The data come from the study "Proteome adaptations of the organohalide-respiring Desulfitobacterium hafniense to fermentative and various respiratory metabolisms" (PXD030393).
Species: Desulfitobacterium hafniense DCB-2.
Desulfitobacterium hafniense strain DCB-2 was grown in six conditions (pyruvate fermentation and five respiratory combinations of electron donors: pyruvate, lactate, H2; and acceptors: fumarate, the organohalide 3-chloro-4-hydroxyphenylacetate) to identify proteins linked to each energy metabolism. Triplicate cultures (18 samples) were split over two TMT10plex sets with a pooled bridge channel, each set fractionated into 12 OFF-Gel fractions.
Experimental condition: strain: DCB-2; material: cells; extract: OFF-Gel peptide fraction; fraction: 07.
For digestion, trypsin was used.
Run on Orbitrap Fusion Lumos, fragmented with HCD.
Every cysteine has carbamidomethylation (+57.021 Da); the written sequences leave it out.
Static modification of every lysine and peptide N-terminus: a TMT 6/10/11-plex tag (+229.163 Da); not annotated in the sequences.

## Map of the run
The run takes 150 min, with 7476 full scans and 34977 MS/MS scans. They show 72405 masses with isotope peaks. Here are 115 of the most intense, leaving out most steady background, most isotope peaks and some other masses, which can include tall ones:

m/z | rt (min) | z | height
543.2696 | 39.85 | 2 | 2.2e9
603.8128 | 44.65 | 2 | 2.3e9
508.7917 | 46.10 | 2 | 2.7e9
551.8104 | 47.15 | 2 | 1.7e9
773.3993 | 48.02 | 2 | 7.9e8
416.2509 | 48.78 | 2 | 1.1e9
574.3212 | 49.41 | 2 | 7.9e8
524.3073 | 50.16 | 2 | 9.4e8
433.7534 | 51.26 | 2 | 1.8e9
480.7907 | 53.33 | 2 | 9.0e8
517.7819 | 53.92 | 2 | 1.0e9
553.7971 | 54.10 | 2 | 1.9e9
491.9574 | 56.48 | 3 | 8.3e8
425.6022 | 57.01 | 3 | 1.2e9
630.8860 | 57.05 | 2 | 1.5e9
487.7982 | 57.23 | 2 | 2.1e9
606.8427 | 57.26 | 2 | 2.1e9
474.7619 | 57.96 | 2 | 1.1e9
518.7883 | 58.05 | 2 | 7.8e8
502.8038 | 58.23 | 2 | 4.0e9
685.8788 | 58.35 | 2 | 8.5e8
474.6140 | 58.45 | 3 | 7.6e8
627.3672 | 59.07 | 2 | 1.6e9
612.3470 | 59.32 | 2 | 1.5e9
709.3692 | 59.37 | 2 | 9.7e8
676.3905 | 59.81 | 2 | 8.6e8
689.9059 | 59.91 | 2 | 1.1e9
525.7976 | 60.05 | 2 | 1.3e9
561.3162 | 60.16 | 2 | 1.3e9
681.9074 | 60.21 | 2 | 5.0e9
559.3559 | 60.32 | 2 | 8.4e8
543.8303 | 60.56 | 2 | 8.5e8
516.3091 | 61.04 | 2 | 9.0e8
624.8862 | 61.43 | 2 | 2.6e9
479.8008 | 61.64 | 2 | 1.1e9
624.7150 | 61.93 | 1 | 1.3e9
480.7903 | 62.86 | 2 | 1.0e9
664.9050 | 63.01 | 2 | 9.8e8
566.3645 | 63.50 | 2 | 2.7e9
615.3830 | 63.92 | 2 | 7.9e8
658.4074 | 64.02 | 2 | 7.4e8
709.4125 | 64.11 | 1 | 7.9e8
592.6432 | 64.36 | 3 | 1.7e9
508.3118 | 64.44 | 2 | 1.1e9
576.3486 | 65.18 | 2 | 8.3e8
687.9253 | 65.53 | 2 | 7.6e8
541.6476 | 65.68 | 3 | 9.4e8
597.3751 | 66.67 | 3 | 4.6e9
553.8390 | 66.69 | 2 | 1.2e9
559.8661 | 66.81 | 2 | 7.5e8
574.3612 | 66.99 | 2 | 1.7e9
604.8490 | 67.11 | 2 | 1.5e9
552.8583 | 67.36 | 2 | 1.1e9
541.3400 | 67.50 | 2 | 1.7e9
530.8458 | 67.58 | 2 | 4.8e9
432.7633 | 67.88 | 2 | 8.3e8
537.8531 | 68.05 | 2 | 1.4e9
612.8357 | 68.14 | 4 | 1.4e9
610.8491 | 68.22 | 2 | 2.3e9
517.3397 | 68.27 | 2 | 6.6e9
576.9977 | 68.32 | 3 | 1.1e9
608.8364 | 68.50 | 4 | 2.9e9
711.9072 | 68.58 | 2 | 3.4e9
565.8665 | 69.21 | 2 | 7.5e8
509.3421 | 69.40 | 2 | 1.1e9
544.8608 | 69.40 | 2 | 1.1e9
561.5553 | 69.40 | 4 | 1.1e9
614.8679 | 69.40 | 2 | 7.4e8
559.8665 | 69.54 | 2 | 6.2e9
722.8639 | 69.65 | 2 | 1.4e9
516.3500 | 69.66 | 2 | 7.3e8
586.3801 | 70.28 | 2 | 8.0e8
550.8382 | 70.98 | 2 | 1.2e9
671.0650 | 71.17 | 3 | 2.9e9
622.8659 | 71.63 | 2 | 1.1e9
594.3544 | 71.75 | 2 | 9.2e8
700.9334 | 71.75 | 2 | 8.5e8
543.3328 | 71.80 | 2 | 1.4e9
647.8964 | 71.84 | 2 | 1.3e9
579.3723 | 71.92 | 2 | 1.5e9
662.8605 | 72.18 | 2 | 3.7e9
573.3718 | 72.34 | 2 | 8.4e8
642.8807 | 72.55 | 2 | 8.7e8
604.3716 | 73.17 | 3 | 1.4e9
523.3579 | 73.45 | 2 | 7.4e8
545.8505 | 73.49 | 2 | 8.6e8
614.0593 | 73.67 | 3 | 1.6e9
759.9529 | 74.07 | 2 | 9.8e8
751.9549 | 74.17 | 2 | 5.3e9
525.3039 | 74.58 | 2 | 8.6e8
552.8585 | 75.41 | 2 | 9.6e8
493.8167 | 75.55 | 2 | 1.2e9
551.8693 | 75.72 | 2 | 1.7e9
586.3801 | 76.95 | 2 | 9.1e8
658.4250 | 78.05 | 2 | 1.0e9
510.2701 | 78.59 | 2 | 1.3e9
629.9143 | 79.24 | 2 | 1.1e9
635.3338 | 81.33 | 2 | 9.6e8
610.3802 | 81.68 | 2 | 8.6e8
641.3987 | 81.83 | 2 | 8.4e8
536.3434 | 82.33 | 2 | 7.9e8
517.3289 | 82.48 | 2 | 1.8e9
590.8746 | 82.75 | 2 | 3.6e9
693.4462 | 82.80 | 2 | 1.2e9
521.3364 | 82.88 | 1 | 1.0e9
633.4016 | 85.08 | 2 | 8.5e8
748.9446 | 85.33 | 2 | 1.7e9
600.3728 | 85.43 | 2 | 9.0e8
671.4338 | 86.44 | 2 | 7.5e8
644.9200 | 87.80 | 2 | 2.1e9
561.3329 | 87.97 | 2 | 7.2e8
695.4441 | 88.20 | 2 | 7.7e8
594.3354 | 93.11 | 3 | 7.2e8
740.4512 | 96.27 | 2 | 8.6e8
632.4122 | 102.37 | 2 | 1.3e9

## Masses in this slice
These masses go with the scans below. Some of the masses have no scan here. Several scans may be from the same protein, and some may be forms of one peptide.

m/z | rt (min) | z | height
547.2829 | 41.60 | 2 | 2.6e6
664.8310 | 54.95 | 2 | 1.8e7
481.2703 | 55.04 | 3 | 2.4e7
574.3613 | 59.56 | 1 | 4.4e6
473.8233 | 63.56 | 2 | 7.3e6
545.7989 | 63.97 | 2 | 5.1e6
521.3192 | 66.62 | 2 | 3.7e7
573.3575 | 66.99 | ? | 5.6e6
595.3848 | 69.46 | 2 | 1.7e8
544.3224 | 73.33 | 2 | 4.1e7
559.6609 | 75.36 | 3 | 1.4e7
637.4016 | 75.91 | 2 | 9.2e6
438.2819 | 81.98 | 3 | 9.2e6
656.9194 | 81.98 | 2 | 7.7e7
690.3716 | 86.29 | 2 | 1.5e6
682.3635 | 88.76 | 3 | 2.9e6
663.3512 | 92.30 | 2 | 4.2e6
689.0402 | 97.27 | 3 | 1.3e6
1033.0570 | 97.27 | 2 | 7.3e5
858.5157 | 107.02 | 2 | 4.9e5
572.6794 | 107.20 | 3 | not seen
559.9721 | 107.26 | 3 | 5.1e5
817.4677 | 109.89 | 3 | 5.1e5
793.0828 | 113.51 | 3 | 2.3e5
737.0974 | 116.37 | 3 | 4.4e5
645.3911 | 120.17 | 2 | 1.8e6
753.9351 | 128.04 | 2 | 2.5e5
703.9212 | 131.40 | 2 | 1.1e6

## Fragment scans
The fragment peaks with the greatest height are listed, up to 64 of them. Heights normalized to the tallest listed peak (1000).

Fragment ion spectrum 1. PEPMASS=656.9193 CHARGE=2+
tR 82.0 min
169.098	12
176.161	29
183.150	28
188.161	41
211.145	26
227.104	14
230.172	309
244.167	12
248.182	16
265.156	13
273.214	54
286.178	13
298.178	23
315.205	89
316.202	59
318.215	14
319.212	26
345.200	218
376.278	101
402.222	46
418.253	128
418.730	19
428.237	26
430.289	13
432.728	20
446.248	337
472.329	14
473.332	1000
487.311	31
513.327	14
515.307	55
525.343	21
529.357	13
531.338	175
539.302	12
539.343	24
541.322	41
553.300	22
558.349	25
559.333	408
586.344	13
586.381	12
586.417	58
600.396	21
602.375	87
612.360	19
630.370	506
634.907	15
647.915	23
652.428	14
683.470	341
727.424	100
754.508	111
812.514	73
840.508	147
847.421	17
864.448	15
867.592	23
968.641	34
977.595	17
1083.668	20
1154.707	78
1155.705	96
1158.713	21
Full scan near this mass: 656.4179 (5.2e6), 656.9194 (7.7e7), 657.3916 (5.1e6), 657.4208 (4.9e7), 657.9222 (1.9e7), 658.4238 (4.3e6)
Fragment matches:
| m/z | ion |
|---|---|
| 376.28 | y1 +K |
| 473.33 | y2 +P |
| 586.42 | y3 +L |
| 683.47 | y4 +P |
| 754.51 | y5 +A |
| 867.59 | y6 +L |
| 968.64 | y7 +T |
| 345.20 | b1 +D |
| 446.25 | b2 +T |
| 559.33 | b3 +L |
| 630.37 | b4 +A |
| 727.42 | b5 +P |
| 840.51 | b6 +L |
| 428.24 | b2-H2O |
| 541.32 | b3-H2O |
| 612.36 | b4-H2O |
| 418.25 | a2 |
| 531.34 | a3 |
| 602.38 | a4 |
| 812.51 | a6 |
| 647.92 | precursor-H2O^2 |
| 169.10 | int. AP |
| 183.15 | int. PL-CO |
| 211.15 | int. PL |
| 286.18 | int. TLA |
| 230.17 | intact tag |
Sequence: DTLAPLPK
Confidence in the match: almost certain

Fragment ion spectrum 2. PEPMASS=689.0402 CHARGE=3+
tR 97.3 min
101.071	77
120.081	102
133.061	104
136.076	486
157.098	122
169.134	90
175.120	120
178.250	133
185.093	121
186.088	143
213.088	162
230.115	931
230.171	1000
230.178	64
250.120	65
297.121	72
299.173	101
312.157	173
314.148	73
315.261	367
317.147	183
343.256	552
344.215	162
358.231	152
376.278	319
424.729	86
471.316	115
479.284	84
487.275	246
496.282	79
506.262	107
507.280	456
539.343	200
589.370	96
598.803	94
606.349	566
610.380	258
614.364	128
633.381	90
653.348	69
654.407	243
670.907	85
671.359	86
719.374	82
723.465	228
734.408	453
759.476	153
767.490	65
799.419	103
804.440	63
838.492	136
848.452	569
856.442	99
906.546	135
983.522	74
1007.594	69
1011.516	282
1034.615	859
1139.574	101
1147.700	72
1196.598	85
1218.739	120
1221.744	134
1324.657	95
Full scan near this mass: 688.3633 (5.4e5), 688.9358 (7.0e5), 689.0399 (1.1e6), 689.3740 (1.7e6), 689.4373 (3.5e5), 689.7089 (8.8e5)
Fragment matches:
| m/z | ion |
|---|---|
| 133.06 | y1 +N |
| 230.12 | y2 +P |
| 317.15 | y3 +S |
| 344.22 | b1 +N |
| 507.28 | b2 +Y |
| 606.35 | b3 +V |
| 734.41 | b4 +Q |
| 848.45 | b5 +N |
| 1011.52 | b6 +Y |
| 1139.57 | b7 +Q |
| 1196.60 | b8 +G |
| 1324.66 | b9 +Q |
| 213.09 | y2-NH3 |
| 479.28 | a2 |
| 983.52 | a6 |
| 299.17 | int. GQL |
| 314.15 | int. QGQ |
| 101.07 | imm Q |
| 136.08 | imm Y |
| 230.17 | intact tag |
Sequence: NYVQNYQGQLIVVSPN
Confidence in the match: almost certain

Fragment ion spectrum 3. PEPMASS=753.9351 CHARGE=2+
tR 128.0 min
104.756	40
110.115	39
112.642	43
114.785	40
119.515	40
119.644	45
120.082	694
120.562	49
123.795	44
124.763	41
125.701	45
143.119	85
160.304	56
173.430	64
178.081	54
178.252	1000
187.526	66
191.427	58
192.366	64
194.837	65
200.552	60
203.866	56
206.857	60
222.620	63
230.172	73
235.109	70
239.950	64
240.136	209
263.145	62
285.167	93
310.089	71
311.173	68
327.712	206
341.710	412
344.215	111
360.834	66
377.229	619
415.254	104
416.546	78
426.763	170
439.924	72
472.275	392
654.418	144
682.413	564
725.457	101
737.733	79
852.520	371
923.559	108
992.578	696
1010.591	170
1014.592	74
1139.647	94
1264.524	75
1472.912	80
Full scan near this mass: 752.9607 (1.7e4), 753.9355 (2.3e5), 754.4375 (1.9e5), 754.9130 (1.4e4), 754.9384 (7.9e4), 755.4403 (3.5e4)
Fragment matches:
| m/z | ion |
|---|---|
| 344.22 | b1 +N |
| 415.25 | b2 +A |
| 472.28 | b3 +G |
| 682.41 | b5 +PI |
| 852.52 | b7 +AV |
| 923.56 | b8 +A |
| 1010.59 | b9 +S |
| 992.58 | b9-H2O |
| 1139.65 | b10-H2O |
| 654.42 | a5 |
| 120.08 | imm F |
| 230.17 | intact tag |
Sequence: NAGPIAVASFIAF
Confidence in the match: almost certain

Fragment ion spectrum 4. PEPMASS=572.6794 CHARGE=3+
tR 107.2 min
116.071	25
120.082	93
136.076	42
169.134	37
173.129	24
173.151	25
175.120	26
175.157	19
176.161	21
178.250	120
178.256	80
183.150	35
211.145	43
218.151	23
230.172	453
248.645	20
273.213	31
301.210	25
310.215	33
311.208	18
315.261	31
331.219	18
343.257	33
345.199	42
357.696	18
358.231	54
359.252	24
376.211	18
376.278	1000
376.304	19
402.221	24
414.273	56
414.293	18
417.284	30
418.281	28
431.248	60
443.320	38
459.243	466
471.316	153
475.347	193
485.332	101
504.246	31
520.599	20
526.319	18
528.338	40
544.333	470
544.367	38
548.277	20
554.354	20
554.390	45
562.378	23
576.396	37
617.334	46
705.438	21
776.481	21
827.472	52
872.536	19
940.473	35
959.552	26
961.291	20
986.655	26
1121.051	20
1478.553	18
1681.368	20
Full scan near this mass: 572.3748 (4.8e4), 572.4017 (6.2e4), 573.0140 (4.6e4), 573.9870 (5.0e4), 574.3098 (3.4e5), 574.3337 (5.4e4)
Fragment matches:
| m/z | ion |
|---|---|
| 376.28 | y1 +K |
| 576.40 | y3 +SL |
| 705.44 | y4 +E |
| 776.48 | y5 +A |
| 504.25 | b2 +NC |
| 617.33 | b3 +L |
| 827.47 | b5 +PL |
| 359.25 | y1-NH3 |
| 872.54 | y6-NH3 |
| 230.17 | intact tag |
Sequence: NCLPLLAESLK
Confidence in the match: almost certain

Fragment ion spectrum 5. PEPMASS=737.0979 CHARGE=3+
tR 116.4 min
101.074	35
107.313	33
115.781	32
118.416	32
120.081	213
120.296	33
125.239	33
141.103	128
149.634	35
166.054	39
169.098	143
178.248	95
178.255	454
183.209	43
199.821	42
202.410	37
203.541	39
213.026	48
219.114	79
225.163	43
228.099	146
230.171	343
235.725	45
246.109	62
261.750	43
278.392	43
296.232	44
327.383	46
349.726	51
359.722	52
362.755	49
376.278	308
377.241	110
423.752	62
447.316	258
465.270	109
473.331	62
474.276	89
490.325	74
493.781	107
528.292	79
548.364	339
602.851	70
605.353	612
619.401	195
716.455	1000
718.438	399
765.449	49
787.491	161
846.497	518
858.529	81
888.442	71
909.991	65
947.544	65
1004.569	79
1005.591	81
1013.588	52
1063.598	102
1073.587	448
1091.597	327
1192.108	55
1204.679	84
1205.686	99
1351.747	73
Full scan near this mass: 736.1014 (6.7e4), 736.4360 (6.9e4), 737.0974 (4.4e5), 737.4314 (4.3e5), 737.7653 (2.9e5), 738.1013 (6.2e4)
Fragment matches:
| m/z | ion |
|---|---|
| 376.28 | y1 +K |
| 447.32 | y2 +A |
| 548.36 | y3 +T |
| 619.40 | y4 +A |
| 716.46 | y5 +P |
| 787.49 | y6 +A |
| 858.53 | y7 +A |
| 1005.59 | y8 +F |
| 377.24 | b1 +F |
| 490.33 | b2 +I |
| 605.35 | b3 +D |
| 718.44 | b4 +L |
| 846.50 | b5 +Q |
| 947.54 | b6 +T |
| 1004.57 | b7 +G |
| 1091.60 | b8 +S |
| 1204.68 | b9 +I |
| 1351.75 | b10 +F |
| 349.73 | y5-H2O^2 |
| 1073.59 | b8-H2O |
| 1063.60 | a8 |
| 141.10 | int. AP-CO |
| 169.10 | int. AP |
| 219.11 | int. FA |
| 228.10 | int. TGS-H2O |
| 246.11 | int. TGS |
| 120.08 | imm F |
| 230.17 | intact tag |
| 1205.69 | b9 iso1 |
Sequence: FIDLQTGSIFAAPATAK
Confidence in the match: almost certain

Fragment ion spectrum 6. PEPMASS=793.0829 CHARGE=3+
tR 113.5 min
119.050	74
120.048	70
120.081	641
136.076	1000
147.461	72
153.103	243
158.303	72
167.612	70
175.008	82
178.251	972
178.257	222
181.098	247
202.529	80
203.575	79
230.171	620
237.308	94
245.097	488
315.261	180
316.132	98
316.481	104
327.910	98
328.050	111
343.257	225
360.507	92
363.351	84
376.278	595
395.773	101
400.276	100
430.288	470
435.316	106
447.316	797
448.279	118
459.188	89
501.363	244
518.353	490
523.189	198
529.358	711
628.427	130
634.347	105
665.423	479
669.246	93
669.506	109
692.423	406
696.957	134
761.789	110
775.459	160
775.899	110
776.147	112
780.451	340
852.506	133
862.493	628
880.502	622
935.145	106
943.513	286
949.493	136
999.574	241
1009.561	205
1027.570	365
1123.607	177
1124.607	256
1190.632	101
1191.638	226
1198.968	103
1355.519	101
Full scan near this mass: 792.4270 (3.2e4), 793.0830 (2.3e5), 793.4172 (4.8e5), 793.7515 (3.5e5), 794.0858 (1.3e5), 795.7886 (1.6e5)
Fragment matches:
| m/z | ion |
|---|---|
| 376.28 | y1 +K |
| 447.32 | y2 +A |
| 518.35 | y3 +A |
| 665.42 | y4 +F |
| 780.45 | y5 +D |
| 943.51 | y6 +Y |
| 343.26 | b1 +L |
| 430.29 | b2 +S |
| 529.36 | b3 +V |
| 692.42 | b4 +Y |
| 880.50 | b6 +TS |
| 1027.57 | b7 +F |
| 1190.63 | b8 +Y |
| 1123.61 | y8-CH4SO |
| 775.46 | b5-H2O |
| 862.49 | b6-H2O |
| 1009.56 | b7-H2O |
| 315.26 | a1 |
| 501.36 | a3 |
| 852.51 | a6 |
| 999.57 | a7 |
| 245.10 | int. PM(ox) |
| 523.19 | int. PM(ox)YD |
| 120.08 | imm F |
| 136.08 | imm Y |
| 230.17 | intact tag |
Sequence: LSVYTSFYPM(ox)YDFAAK
Confidence in the match: almost certain

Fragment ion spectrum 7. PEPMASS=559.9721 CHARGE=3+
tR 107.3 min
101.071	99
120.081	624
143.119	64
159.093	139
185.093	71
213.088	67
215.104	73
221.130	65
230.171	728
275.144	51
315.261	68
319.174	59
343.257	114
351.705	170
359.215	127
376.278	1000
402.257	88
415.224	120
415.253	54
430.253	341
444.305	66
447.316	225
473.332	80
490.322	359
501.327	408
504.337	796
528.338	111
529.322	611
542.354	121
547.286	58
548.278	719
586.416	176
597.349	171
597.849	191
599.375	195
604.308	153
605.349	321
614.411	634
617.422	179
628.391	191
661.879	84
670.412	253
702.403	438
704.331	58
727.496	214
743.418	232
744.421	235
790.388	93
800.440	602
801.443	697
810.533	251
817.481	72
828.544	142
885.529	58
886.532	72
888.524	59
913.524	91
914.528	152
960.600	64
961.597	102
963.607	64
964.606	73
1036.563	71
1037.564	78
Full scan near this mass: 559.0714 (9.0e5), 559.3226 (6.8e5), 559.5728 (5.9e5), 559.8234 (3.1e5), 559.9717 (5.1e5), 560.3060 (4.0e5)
Fragment matches:
| m/z | ion |
|---|---|
| 319.17 | y3 +SGR |
| 547.29 | y5 +VE |
| 604.31 | y6 +G |
| 790.39 | y7 +W |
| 415.25 | b2 +NA |
| 528.34 | b3 +L |
| 599.38 | b4 +A |
| 670.41 | b5 +A |
| 817.48 | b6 +F |
| 888.52 | b7 +A |
| 120.08 | imm F |
| 159.09 | imm W |
| 230.17 | intact tag |
Sequence: NALAAFAWGVESGR
Confidence in the match: highly likely

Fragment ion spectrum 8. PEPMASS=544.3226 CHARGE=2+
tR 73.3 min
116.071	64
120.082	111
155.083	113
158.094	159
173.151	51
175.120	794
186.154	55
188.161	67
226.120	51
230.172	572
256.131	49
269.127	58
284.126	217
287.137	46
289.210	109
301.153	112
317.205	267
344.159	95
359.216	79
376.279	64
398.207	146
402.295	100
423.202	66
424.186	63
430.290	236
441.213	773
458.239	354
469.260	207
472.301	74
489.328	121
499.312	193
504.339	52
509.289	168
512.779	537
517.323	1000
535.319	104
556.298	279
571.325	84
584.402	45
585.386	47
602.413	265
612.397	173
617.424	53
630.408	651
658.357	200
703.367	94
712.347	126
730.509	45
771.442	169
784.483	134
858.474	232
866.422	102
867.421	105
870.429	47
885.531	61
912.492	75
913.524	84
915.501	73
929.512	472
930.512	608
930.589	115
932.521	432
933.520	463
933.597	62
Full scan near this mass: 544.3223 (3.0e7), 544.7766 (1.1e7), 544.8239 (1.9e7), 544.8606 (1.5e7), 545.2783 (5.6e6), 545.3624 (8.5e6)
Fragment matches:
| m/z | ion |
|---|---|
| 175.12 | y1 +R |
| 458.24 | y4 +PGE |
| 571.33 | y5 +L |
| 658.36 | y6 +S |
| 771.44 | y7 +L |
| 317.21 | b1 +S |
| 430.29 | b2 +L |
| 517.32 | b3 +S |
| 630.41 | b4 +L |
| 784.48 | b6 +PG |
| 913.52 | b7 +E |
| 158.09 | y1-NH3 |
| 287.14 | y2-NH3 |
| 344.16 | y3-NH3 |
| 441.21 | y4-NH3 |
| 499.31 | b3-H2O |
| 612.40 | b4-H2O |
| 289.21 | a1 |
| 402.30 | a2 |
| 489.33 | a3 |
| 602.41 | a4 |
| 885.53 | a7 |
| 535.32 | precursor-H2O^2 |
| 155.08 | int. PG |
| 284.13 | int. PGE |
| 230.17 | intact tag |
Sequence: SLSLPGER
Confidence in the match: almost certain

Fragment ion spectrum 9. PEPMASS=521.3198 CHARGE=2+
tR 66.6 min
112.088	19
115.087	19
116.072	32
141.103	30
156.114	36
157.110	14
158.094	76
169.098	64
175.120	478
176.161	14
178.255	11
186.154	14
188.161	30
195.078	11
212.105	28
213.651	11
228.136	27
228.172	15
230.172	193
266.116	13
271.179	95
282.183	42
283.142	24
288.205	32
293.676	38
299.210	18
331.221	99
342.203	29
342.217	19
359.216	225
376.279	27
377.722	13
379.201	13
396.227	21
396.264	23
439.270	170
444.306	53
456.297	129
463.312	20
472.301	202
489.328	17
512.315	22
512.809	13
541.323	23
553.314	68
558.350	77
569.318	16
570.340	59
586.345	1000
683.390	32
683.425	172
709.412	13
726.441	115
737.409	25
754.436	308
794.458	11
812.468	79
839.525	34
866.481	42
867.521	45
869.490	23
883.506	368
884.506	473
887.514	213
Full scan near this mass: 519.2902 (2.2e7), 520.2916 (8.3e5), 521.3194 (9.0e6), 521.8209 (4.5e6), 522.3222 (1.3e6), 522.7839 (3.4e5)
Fragment matches:
| m/z | ion |
|---|---|
| 175.12 | y1 +R |
| 288.21 | y2 +L |
| 456.30 | y4 +PA |
| 570.34 | y5 +N |
| 683.43 | y6 +L |
| 342.22 | y6^2 |
| 359.22 | b1 +E |
| 472.30 | b2 +L |
| 586.35 | b3 +N |
| 754.44 | b5 +PA |
| 867.52 | b6 +L |
| 157.11 | y1-H2O |
| 158.09 | y1-NH3 |
| 271.18 | y2-NH3 |
| 439.27 | y4-NH3 |
| 553.31 | y5-NH3 |
| 569.32 | b3-NH3 |
| 737.41 | b5-NH3 |
| 331.22 | a1 |
| 444.31 | a2 |
| 558.35 | a3 |
| 726.44 | a5 |
| 839.53 | a6 |
| 512.32 | precursor-H2O^2 |
| 512.81 | precursor-NH3^2 |
| 141.10 | int. PA-CO |
| 169.10 | int. PA |
| 212.11 | int. NP |
| 228.14 | int. LN |
| 282.18 | int. PAL |
| 283.14 | int. NPA |
| 396.23 | int. LNPA |
| 112.09 | imm R-NH3 |
| 230.17 | intact tag |
Sequence: ELNPALR
Confidence in the match: almost certain

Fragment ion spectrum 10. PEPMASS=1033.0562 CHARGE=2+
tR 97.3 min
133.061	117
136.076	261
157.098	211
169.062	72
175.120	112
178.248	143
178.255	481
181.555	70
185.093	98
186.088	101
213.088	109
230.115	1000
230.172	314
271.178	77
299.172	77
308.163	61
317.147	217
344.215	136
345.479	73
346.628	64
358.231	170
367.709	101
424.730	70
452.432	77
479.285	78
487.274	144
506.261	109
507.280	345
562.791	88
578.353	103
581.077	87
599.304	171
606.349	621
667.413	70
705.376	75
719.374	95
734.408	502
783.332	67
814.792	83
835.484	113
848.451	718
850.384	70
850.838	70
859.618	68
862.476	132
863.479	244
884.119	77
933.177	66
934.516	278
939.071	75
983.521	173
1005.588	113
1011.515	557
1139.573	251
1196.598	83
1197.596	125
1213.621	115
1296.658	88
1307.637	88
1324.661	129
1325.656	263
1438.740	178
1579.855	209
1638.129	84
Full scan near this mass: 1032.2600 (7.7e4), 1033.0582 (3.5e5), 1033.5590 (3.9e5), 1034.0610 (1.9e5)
Same neutral mass as scan 2, at another charge and at about the same time. Recurring here: scan 2's b5, b6, b7, b8, b9, y1, y2 and y3.
Fragment matches:
| m/z | ion |
|---|---|
| 133.06 | y1 +N |
| 230.12 | y2 +P |
| 317.15 | y3 +S |
| 344.22 | b1 +N |
| 507.28 | b2 +Y |
| 606.35 | b3 +V |
| 734.41 | b4 +Q |
| 848.45 | b5 +N |
| 1011.52 | b6 +Y |
| 1139.57 | b7 +Q |
| 1196.60 | b8 +G |
| 1324.66 | b9 +Q |
| 213.09 | y2-NH3 |
| 1307.64 | b9-NH3 |
| 479.29 | a2 |
| 578.35 | a3 |
| 983.52 | a6 |
| 1296.66 | a9 |
| 157.10 | int. SP-CO |
| 185.09 | int. SP |
| 186.09 | int. QG |
| 299.17 | int. GQL |
| 136.08 | imm Y |
| 230.17 | intact tag |
Sequence: NYVQNYQGQLIVVSPN
Confidence in the match: almost certain

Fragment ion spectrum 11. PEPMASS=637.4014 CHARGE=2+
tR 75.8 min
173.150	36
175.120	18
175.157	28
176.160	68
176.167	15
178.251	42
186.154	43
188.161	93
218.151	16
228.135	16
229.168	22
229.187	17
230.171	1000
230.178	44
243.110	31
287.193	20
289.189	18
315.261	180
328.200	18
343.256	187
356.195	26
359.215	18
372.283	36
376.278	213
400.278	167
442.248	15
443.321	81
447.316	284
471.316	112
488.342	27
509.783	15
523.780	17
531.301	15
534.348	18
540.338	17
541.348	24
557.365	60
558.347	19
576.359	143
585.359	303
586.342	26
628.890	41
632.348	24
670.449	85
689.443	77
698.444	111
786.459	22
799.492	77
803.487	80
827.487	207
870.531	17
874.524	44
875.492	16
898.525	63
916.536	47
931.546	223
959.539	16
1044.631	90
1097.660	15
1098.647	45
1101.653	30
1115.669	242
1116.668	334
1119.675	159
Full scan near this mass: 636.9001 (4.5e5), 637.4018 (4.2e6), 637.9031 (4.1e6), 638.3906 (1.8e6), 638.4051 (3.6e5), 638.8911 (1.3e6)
Fragment matches:
| m/z | ion |
|---|---|
| 376.28 | y1 +K |
| 447.32 | y2 +A |
| 576.36 | y3 +E |
| 689.44 | y4 +L |
| 803.49 | y5 +N |
| 874.52 | y6 +A |
| 931.55 | y7 +G |
| 343.26 | b1 +L |
| 400.28 | b2 +G |
| 471.32 | b3 +A |
| 585.36 | b4 +N |
| 698.44 | b5 +L |
| 827.49 | b6 +E |
| 898.53 | b7 +A |
| 558.35 | y3-H2O |
| 786.46 | y5-NH3 |
| 315.26 | a1 |
| 372.28 | a2 |
| 443.32 | a3 |
| 557.37 | a4 |
| 670.45 | a5 |
| 799.49 | a6 |
| 870.53 | a7 |
| 628.89 | precursor-NH3^2 |
| 228.14 | int. NL |
| 243.11 | int. GAN |
| 356.20 | int. GANL |
| 230.17 | intact tag |
Sequence: LGANLEAK
Confidence in the match: almost certain

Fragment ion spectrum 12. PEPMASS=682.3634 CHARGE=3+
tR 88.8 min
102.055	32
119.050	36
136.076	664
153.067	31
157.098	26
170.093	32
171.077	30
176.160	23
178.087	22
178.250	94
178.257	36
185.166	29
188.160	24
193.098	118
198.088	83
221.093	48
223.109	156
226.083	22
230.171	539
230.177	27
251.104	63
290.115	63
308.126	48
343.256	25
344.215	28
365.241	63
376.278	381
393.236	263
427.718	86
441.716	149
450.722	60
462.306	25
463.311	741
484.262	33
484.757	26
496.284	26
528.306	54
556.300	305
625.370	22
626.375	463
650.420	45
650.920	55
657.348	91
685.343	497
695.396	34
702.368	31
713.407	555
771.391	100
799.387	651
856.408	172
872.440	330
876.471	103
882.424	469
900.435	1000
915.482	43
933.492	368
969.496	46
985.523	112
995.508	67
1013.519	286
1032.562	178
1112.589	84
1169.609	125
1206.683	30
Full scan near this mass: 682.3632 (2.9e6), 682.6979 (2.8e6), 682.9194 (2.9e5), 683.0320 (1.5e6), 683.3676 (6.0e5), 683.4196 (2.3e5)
Fragment matches:
| m/z | ion |
|---|---|
| 376.28 | y1 +K |
| 463.31 | y2 +S |
| 626.38 | y3 +Y |
| 713.41 | y4 +S |
| 876.47 | y5 +Y |
| 933.49 | y6 +G |
| 1032.56 | y7 +V |
| 393.24 | b1 +Y |
| 556.30 | b2 +Y |
| 685.34 | b3 +E |
| 799.39 | b4 +N |
| 900.44 | b5 +T |
| 1013.52 | b6 +I |
| 1112.59 | b7 +V |
| 1169.61 | b8 +G |
| 695.40 | y4-H2O |
| 915.48 | y6-H2O |
| 882.42 | b5-H2O |
| 995.51 | b6-H2O |
| 365.24 | a1 |
| 528.31 | a2 |
| 657.35 | a3 |
| 771.39 | a4 |
| 872.44 | a5 |
| 985.52 | a6 |
| 157.10 | int. VG |
| 193.10 | int. GY-CO |
| 221.09 | int. GY |
| 223.11 | int. YS-CO |
| 251.10 | int. YS |
| 290.12 | int. GYS-H2O |
| 308.13 | int. GYS |
| 102.06 | imm E |
| 136.08 | imm Y |
| 230.17 | intact tag |
Sequence: YYENTIVGYSYSK
Confidence in the match: almost certain

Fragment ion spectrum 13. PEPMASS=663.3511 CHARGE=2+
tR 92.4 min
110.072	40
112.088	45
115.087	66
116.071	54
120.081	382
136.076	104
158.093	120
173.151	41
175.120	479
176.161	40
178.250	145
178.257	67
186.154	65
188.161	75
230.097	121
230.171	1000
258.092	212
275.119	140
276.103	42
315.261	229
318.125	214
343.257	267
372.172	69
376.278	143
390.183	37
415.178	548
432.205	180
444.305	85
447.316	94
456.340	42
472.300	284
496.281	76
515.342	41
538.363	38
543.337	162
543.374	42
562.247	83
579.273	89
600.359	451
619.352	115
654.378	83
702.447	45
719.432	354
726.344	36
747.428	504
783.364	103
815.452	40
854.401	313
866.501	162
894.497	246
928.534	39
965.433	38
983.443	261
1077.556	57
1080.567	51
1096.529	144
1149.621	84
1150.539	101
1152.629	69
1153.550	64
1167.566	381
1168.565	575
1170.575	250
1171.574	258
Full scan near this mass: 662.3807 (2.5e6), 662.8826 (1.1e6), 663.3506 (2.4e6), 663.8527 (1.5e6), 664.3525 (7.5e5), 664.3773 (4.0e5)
Fragment matches:
| m/z | ion |
|---|---|
| 175.12 | y1 +R |
| 432.21 | y3 +PC |
| 579.27 | y4 +F |
| 726.34 | y5 +F |
| 783.36 | y6 +G |
| 854.40 | y7 +A |
| 983.44 | y8 +E |
| 343.26 | b1 +L |
| 472.30 | b2 +E |
| 543.34 | b3 +A |
| 600.36 | b4 +G |
| 747.43 | b5 +F |
| 894.50 | b6 +F |
| 158.09 | y1-NH3 |
| 318.13 | y2-NH3 |
| 415.18 | y3-NH3 |
| 562.25 | y4-NH3 |
| 965.43 | y8-H2O |
| 315.26 | a1 |
| 444.31 | a2 |
| 515.34 | a3 |
| 719.43 | a5 |
| 866.50 | a6 |
| 230.10 | int. PC-CO |
| 258.09 | int. PC |
| 112.09 | imm R-NH3 |
| 120.08 | imm F |
| 230.17 | intact tag |
Sequence: LEAGFFPCR
Confidence in the match: almost certain

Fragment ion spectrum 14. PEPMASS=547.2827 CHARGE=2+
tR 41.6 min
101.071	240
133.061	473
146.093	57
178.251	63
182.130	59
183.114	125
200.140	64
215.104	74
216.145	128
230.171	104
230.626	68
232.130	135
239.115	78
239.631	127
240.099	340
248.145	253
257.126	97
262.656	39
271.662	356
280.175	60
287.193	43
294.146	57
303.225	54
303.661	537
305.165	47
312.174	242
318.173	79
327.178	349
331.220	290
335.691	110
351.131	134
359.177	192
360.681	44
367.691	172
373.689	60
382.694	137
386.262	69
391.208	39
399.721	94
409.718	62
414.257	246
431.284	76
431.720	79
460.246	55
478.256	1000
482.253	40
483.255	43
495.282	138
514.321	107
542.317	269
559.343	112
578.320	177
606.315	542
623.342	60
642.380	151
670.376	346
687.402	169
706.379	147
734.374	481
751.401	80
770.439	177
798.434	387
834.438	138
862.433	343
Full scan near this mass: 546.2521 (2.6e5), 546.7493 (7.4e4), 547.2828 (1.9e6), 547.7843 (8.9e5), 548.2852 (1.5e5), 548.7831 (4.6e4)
Fragment matches:
| m/z | ion |
|---|---|
| 133.06 | y1 +N |
| 232.13 | y2 +V |
| 331.22 | b1 +T |
| 478.26 | b2 +M(ox) |
| 606.32 | b3 +Q |
| 734.37 | b4 +Q |
| 862.43 | b5 +Q |
| 215.10 | y2-NH3 |
| 414.26 | b2-CH4SO |
| 460.25 | b2-H2O |
| 542.32 | b3-CH4SO |
| 670.38 | b4-CH4SO |
| 798.43 | b5-CH4SO |
| 303.23 | a1 |
| 578.32 | a3 |
| 706.38 | a4 |
| 834.44 | a5 |
| 101.07 | imm Q |
| 230.17 | intact tag |
Sequence: TM(ox)QQQVN
Confidence in the match: almost certain

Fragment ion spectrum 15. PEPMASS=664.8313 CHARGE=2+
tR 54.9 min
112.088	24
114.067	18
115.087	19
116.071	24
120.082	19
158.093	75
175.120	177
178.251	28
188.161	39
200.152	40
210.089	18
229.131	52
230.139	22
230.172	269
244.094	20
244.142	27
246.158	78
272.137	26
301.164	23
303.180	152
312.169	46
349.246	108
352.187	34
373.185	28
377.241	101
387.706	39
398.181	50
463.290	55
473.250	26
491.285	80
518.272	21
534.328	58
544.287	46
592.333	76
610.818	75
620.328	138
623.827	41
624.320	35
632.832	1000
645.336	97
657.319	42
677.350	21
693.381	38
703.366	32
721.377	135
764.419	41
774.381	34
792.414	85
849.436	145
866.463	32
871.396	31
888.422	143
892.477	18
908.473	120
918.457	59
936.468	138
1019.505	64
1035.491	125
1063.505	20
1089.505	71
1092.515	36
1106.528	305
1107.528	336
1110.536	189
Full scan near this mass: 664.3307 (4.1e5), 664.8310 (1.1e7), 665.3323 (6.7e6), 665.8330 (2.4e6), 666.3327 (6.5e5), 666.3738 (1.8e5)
Fragment matches:
| m/z | ion |
|---|---|
| 175.12 | y1 +R |
| 246.16 | y2 +A |
| 377.24 | b1 +F |
| 491.29 | b2 +N |
| 620.33 | b3 +E |
| 721.38 | b4 +T |
| 792.41 | b5 +A |
| 849.44 | b6 +G |
| 936.47 | b7 +S |
| 158.09 | y1-NH3 |
| 229.13 | y2-NH3 |
| 473.25 | y5-CH4SO |
| 544.29 | y6-CH4SO |
| 645.34 | y7-CH4SO |
| 774.38 | y8-CH4SO |
| 888.42 | y9-CH4SO |
| 703.37 | b4-H2O |
| 918.46 | b7-H2O |
| 1019.51 | b8-CH4SO |
| 349.25 | a1 |
| 463.29 | a2 |
| 592.33 | a3 |
| 693.38 | a4 |
| 764.42 | a5 |
| 908.47 | a7 |
| 632.83 | precursor-CH4SO^2 |
| 112.09 | imm R-NH3 |
| 120.08 | imm F |
| 230.17 | intact tag |
Sequence: FNETAGSM(ox)AR
Confidence in the match: almost certain

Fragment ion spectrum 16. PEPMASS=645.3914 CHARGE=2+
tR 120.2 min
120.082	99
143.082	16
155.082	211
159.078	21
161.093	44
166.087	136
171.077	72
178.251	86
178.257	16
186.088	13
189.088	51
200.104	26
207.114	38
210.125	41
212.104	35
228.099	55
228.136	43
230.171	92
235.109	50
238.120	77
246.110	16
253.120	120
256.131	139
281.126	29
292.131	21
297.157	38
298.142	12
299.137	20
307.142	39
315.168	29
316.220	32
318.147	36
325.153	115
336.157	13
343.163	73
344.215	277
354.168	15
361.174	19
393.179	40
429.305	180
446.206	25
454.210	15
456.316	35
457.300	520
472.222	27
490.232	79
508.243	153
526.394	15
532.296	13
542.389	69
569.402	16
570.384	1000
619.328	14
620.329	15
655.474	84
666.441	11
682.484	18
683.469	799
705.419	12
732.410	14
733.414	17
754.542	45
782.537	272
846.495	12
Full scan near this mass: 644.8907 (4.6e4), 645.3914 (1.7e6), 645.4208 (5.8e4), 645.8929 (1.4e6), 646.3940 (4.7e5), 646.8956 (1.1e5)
Fragment matches:
| m/z | ion |
|---|---|
| 166.09 | y1 +F |
| 253.12 | y2 +S |
| 354.17 | y3 +T |
| 508.24 | y5 +PG |
| 344.22 | b1 +N |
| 457.30 | b2 +I |
| 570.38 | b3 +L |
| 683.47 | b4 +I |
| 782.54 | b5 +V |
| 235.11 | y2-H2O |
| 336.16 | y3-H2O |
| 393.18 | y4-H2O |
| 490.23 | y5-H2O |
| 666.44 | b4-NH3 |
| 316.22 | a1 |
| 429.31 | a2 |
| 542.39 | a3 |
| 655.47 | a4 |
| 754.54 | a5 |
| 155.08 | int. PG |
| 159.08 | int. GT |
| 161.09 | int. TS-CO |
| 171.08 | int. TS-H2O |
| 189.09 | int. TS |
| 228.10 | int. GTS-H2O |
| 238.12 | int. PGT-H2O |
| 246.11 | int. GTS |
| 256.13 | int. PGT |
| 343.16 | int. PGTS |
| 120.08 | imm F |
| 230.17 | intact tag |
Sequence: NILIVPGTSF
Confidence in the match: almost certain

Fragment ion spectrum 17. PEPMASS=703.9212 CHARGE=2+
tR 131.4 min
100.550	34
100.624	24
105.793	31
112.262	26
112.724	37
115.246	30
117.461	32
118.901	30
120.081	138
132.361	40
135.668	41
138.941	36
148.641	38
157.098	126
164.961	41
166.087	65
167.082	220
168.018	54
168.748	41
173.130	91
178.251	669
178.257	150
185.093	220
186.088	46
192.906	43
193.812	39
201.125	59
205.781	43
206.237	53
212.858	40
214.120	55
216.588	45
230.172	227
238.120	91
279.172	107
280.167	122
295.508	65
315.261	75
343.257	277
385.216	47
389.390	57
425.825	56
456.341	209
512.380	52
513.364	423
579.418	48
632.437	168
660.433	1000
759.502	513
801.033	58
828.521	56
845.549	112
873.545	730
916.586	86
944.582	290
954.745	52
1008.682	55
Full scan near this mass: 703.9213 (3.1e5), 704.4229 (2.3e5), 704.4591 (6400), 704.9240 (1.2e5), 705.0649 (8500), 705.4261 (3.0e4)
Fragment matches:
| m/z | ion |
|---|---|
| 166.09 | y1 +F |
| 279.17 | y2 +L |
| 343.26 | b1 +I |
| 456.34 | b2 +L |
| 513.36 | b3 +G |
| 660.43 | b4 +F |
| 759.50 | b5 +V |
| 873.55 | b6 +N |
| 944.58 | b7 +A |
| 315.26 | a1 |
| 632.44 | a4 |
| 845.55 | a6 |
| 916.59 | a7 |
| 157.10 | int. PS-CO |
| 167.08 | int. PS-H2O |
| 173.13 | int. SL-CO |
| 185.09 | int. PS |
| 186.09 | int. NA |
| 201.13 | int. SL |
| 214.12 | int. VN |
| 120.08 | imm F |
| 230.17 | intact tag |
Sequence: ILGFVNAPSLF
Confidence in the match: almost certain

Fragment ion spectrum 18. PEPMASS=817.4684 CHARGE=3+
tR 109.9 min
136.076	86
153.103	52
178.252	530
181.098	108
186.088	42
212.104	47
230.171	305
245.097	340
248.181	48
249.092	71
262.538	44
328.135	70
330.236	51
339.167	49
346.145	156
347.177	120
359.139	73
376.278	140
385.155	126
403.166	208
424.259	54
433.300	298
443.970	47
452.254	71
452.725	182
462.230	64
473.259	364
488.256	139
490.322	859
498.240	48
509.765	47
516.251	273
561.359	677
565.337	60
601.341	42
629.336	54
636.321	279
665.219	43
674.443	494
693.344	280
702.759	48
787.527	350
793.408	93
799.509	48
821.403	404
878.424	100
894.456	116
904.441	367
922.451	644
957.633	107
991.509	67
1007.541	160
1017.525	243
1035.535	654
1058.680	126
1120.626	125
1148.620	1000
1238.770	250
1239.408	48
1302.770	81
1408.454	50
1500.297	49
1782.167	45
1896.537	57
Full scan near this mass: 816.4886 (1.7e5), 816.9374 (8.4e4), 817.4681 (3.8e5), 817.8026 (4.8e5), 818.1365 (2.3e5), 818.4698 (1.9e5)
Fragment matches:
| m/z | ion |
|---|---|
| 376.28 | y1 +K |
| 433.30 | y2 +G |
| 490.32 | y3 +G |
| 561.36 | y4 +A |
| 674.44 | y5 +L |
| 787.53 | y6 +I |
| 957.63 | y8 +GI |
| 1058.68 | y9 +T |
| 1302.77 | y11 +PM(ox) |
| 473.26 | b3 +GAD |
| 636.32 | b4 +Y |
| 693.34 | b5 +G |
| 821.40 | b6 +Q |
| 922.45 | b7 +T |
| 1035.54 | b8 +L |
| 1148.62 | b9 +L |
| 1238.77 | y11-CH4SO |
| 904.44 | b7-H2O |
| 1017.53 | b8-H2O |
| 330.24 | a2 |
| 793.41 | a6 |
| 894.46 | a7 |
| 1007.54 | a8 |
| 1120.63 | a9 |
| 186.09 | int. GQ |
| 245.10 | int. PM(ox) |
| 249.09 | int. M(ox)T |
| 328.14 | int. PM(ox)T-H2O |
| 346.15 | int. PM(ox)T |
| 403.17 | int. PM(ox)TG |
| 516.25 | int. PM(ox)TGI |
| 629.34 | int. PM(ox)TGII |
| 136.08 | imm Y |
| 230.17 | intact tag |
Sequence: GADYGQTLLPM(ox)TGIILAGGK
Confidence in the match: almost certain

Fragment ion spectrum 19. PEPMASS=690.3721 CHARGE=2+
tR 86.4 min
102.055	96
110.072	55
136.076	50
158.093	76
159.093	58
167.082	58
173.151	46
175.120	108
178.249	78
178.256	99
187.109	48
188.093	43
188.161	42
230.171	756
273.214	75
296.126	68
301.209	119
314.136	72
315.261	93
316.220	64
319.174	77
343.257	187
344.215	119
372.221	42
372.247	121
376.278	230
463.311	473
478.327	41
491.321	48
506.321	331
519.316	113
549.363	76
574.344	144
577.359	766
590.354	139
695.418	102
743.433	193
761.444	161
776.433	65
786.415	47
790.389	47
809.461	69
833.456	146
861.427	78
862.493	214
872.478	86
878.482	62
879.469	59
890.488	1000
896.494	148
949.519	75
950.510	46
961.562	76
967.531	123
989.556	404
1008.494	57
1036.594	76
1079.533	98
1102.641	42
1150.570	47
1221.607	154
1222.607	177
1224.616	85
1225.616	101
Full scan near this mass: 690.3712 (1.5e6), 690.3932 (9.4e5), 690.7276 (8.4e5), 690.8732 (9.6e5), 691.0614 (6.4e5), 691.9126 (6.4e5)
Against scan 7, this peptide measures about 298.16 Da lighter. The peaks in common include that scan's y3 and y7. Moved by the same mass: that scan's b4 to 301.21 (b1 here), b5 to 372.25 (b2 here), b6 to 519.32 (b3 here), b7 to 590.35 (b4 here).
Fragment matches:
| m/z | ion |
|---|---|
| 175.12 | y1 +R |
| 319.17 | y3 +SG |
| 790.39 | y7 |
| 861.43 | y8 +A |
| 1008.49 | y9 +F |
| 1079.53 | y10 +A |
| 301.21 | b1 +A |
| 372.25 | b2 +A |
| 519.32 | b3 +F |
| 590.35 | b4 +A |
| 776.43 | b5 +W |
| 833.46 | b6 +G |
| 158.09 | y1-NH3 |
| 273.21 | a1 |
| 491.32 | a3 |
| 102.06 | imm E |
| 159.09 | imm W |
| 230.17 | intact tag |
Sequence: AAFAWGVESGR
Confidence in the match: almost certain

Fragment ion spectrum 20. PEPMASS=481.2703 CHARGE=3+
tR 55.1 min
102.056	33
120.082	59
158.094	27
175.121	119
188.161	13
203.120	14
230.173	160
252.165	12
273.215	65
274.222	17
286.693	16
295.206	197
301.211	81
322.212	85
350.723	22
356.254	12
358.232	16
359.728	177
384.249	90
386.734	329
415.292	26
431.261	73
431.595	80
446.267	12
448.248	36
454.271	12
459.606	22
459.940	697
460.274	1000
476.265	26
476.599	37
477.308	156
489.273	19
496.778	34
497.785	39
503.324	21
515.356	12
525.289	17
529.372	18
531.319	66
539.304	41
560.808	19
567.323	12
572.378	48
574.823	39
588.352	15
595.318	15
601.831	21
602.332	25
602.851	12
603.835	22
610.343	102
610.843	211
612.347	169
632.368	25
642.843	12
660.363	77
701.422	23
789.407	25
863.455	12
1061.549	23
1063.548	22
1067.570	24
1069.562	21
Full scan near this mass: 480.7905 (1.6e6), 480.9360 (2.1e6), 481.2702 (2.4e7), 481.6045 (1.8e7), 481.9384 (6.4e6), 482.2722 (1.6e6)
Fragment matches:
| m/z | ion |
|---|---|
| 175.12 | y1 +R |
| 295.21 | y3^2 +GK |
| 359.73 | y4^2 +E |
| 497.79 | y6^2 +FE |
| 301.21 | b1 +A |
| 448.25 | b2 +M(ox) |
| 595.32 | b3 +F |
| 158.09 | y1-NH3 |
| 515.36 | y2-NH3 |
| 572.38 | y3-NH3 |
| 286.69 | y3-NH3^2 |
| 701.42 | y4-NH3 |
| 350.72 | y4-H2O^2 |
| 489.27 | y6-NH3^2 |
| 384.25 | b2-CH4SO |
| 531.32 | b3-CH4SO |
| 660.36 | b4-CH4SO |
| 789.41 | b5-CH4SO |
| 273.22 | a1 |
| 567.32 | a3 |
| 459.94 | precursor-CH4SO^3 |
| 102.06 | imm E |
| 120.08 | imm F |
| 230.17 | intact tag |
| 460.27 | precursor-CH4SO^3 iso1 |
Sequence: AM(ox)FEEGKR
Confidence in the match: almost certain

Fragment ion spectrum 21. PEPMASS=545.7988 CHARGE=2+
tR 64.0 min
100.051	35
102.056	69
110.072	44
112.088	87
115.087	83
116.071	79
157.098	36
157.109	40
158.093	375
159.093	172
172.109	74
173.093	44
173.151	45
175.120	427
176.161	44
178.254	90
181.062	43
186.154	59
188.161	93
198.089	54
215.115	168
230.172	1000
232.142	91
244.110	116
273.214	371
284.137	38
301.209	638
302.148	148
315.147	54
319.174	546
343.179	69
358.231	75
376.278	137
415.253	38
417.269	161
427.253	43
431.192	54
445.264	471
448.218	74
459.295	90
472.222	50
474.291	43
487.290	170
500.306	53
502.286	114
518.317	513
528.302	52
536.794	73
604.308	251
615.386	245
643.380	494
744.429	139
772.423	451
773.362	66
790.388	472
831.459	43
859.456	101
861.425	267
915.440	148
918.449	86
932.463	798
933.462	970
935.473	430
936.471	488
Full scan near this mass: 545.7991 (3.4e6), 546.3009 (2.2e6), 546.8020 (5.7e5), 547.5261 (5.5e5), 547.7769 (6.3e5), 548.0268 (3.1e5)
Against scan 19, this peptide measures about 289.15 Da lighter. Recurring here: scan 19's b1, y1, y3 and y7. Shifted by that mass: scan 19's b5 to 487.29 (b2 here).
Fragment matches:
| m/z | ion |
|---|---|
| 175.12 | y1 +R |
| 232.14 | y2 +G |
| 319.17 | y3 +S |
| 448.22 | y4 +E |
| 604.31 | y6 +GV |
| 790.39 | y7 +W |
| 301.21 | b1 +A |
| 487.29 | b2 +W |
| 643.38 | b4 +GV |
| 772.42 | b5 +E |
| 859.46 | b6 +S |
| 157.11 | y1-H2O |
| 158.09 | y1-NH3 |
| 215.12 | y2-NH3 |
| 302.15 | y3-NH3 |
| 431.19 | y4-NH3 |
| 773.36 | y7-NH3 |
| 273.21 | a1 |
| 459.30 | a2 |
| 615.39 | a4 |
| 744.43 | a5 |
| 831.46 | a6 |
| 536.79 | precursor-H2O^2 |
| 157.10 | int. GV |
| 244.11 | int. WG |
| 343.18 | int. WGV |
| 472.22 | int. WGVE |
| 102.06 | imm E |
| 112.09 | imm R-NH3 |
| 159.09 | imm W |
| 230.17 | intact tag |
Sequence: AWGVESGR
Confidence in the match: almost certain

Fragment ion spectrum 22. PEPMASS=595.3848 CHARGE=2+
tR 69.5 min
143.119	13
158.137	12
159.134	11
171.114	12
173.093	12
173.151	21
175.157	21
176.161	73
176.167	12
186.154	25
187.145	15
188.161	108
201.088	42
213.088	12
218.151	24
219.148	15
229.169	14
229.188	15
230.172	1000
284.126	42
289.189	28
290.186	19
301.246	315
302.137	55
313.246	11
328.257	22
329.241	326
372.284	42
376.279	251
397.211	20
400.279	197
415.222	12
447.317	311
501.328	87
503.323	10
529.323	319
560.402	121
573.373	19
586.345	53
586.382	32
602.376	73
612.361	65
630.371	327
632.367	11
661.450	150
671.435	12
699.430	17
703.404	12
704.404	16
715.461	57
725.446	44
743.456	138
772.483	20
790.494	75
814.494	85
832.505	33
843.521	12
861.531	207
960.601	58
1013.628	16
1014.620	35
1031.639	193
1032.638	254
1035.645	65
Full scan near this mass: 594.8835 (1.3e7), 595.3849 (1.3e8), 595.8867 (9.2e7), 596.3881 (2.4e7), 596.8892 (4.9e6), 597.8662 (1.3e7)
Fragment matches:
| m/z | ion |
|---|---|
| 376.28 | y1 +K |
| 447.32 | y2 +A |
| 560.40 | y3 +I |
| 661.45 | y4 +T |
| 790.49 | y5 +E |
| 861.53 | y6 +A |
| 329.24 | b1 +V |
| 400.28 | b2 +A |
| 529.32 | b3 +E |
| 630.37 | b4 +T |
| 743.46 | b5 +I |
| 814.49 | b6 +A |
| 772.48 | y5-H2O |
| 843.52 | y6-H2O |
| 612.36 | b4-H2O |
| 725.45 | b5-H2O |
| 301.25 | a1 |
| 372.28 | a2 |
| 501.33 | a3 |
| 602.38 | a4 |
| 715.46 | a5 |
| 586.38 | precursor-H2O^2 |
| 173.09 | int. AE-CO |
| 201.09 | int. AE |
| 284.13 | int. AET-H2O |
| 302.14 | int. AET |
| 415.22 | int. AETI |
| 230.17 | intact tag |
Sequence: VAETIAK
Confidence in the match: almost certain

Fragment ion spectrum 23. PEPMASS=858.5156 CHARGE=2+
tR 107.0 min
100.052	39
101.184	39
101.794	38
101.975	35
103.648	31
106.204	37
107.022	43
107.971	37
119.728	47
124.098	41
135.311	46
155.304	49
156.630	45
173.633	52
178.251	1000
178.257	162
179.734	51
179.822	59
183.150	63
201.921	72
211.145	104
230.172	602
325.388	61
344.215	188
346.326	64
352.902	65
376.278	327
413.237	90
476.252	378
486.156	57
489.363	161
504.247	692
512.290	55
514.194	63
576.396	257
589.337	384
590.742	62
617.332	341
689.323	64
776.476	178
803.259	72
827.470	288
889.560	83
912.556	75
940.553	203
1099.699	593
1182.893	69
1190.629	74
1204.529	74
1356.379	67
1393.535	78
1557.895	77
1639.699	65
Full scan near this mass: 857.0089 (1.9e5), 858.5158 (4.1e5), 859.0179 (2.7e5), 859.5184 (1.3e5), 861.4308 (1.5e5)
The same neutral mass as scan 4, at another charge and at about the same time. Recurring here: scan 4's b2, b3, b5, y1, y3 and y5.
Fragment matches:
| m/z | ion |
|---|---|
| 376.28 | y1 +K |
| 489.36 | y2 +L |
| 576.40 | y3 +S |
| 776.48 | y5 +AE |
| 889.56 | y6 +L |
| 1099.70 | y8 +PL |
| 344.22 | b1 +N |
| 504.25 | b2 +C |
| 617.33 | b3 +L |
| 827.47 | b5 +PL |
| 940.55 | b6 +L |
| 476.25 | a2 |
| 589.34 | a3 |
| 912.56 | a6 |
| 183.15 | int. LP-CO |
| 211.15 | int. LP |
| 230.17 | intact tag |
Sequence: NCLPLLAESLK
Confidence in the match: almost certain

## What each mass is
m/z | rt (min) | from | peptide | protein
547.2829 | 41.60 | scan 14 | TM(ox)QQQVN | Aminotransferase (B8FTA8)
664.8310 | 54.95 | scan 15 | FNETAGSM(ox)AR | endopeptidase La (B8G0I8)
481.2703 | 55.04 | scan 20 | AM(ox)FEEGKR | Aminotransferase (B8FTA8)
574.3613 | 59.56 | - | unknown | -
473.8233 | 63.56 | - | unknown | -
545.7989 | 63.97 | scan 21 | AWGVESGR | murE
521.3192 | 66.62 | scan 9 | ELNPALR | endopeptidase La (B8G0I8)
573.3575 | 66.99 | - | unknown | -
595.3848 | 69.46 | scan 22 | VAETIAK | Periplasmic solute binding protein (B8FY06)
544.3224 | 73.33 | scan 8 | SLSLPGER | Aminotransferase (B8FTA8)
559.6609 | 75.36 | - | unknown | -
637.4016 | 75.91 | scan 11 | LGANLEAK | endopeptidase La (B8G0I8)
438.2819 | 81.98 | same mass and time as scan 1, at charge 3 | DTLAPLPK | Periplasmic solute binding protein (B8FY06)
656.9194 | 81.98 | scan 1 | DTLAPLPK | Periplasmic solute binding protein (B8FY06)
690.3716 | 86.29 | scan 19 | AAFAWGVESGR | murE
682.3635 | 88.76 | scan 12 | YYENTIVGYSYSK | Aminotransferase (B8FTA8)
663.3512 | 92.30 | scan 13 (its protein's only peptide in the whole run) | LEAGFFPCR | GIY-YIG nuclease family protein (B8FZS4) (rests on one peptide)
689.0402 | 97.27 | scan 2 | NYVQNYQGQLIVVSPN | Aminotransferase (B8FTA8)
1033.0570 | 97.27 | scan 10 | NYVQNYQGQLIVVSPN | Aminotransferase (B8FTA8)
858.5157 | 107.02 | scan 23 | NCLPLLAESLK | mobA
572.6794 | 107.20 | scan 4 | NCLPLLAESLK | mobA
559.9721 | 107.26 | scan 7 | NALAAFAWGVESGR | murE
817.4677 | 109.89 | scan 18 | GADYGQTLLPM(ox)TGIILAGGK | mobA
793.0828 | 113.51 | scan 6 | LSVYTSFYPM(ox)YDFAAK | Periplasmic solute binding protein (B8FY06)
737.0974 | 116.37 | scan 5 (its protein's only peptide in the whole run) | FIDLQTGSIFAAPATAK | Rhomboid family protein (B8FX77) (rests on one peptide)
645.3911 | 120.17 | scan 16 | NILIVPGTSF | Aminotransferase (B8FTA8)
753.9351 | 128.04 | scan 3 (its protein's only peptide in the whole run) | NAGPIAVASFIAF | VUT family protein (B8G1I5) (rests on one peptide)
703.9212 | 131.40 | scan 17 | ILGFVNAPSLF | Aminotransferase (B8FTA8)

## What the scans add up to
- Scans 1, 6 and 22: 3 peptides of Periplasmic solute binding protein (Dhaf_0042, B8FY06). These scans cover residues 42-57, 214-221 and 284-290 of its 332 residues.
- Scans 2, 8, 10, 12, 14, 16, 17 and 20: 7 peptides of Aminotransferase (Dhaf_2311, B8FTA8). These scans cover residues 5-11, 18-25, 136-151, 233-253, 279-289 and 353-362 of its 398 residues.
- Scans 4, 18 and 23: 2 peptides of Probable molybdenum cofactor guanylyltransferase (mobA, B8FNT0). These scans cover residues 2-21 and 143-153 of its 207 residues.
- Scans 7, 19 and 21: 3 peptides of UDP-N-acetylmuramoyl-L-alanyl-D-glutamate--2,6-diaminopimelate ligase (murE, B8FT61). These scans cover residues 309-322 of its 495 residues.
- Scans 9, 11 and 15: 3 peptides of endopeptidase La (Dhaf_4930, B8G0I8). These scans cover residues 378-384, 411-418 and 517-526 of its 652 residues.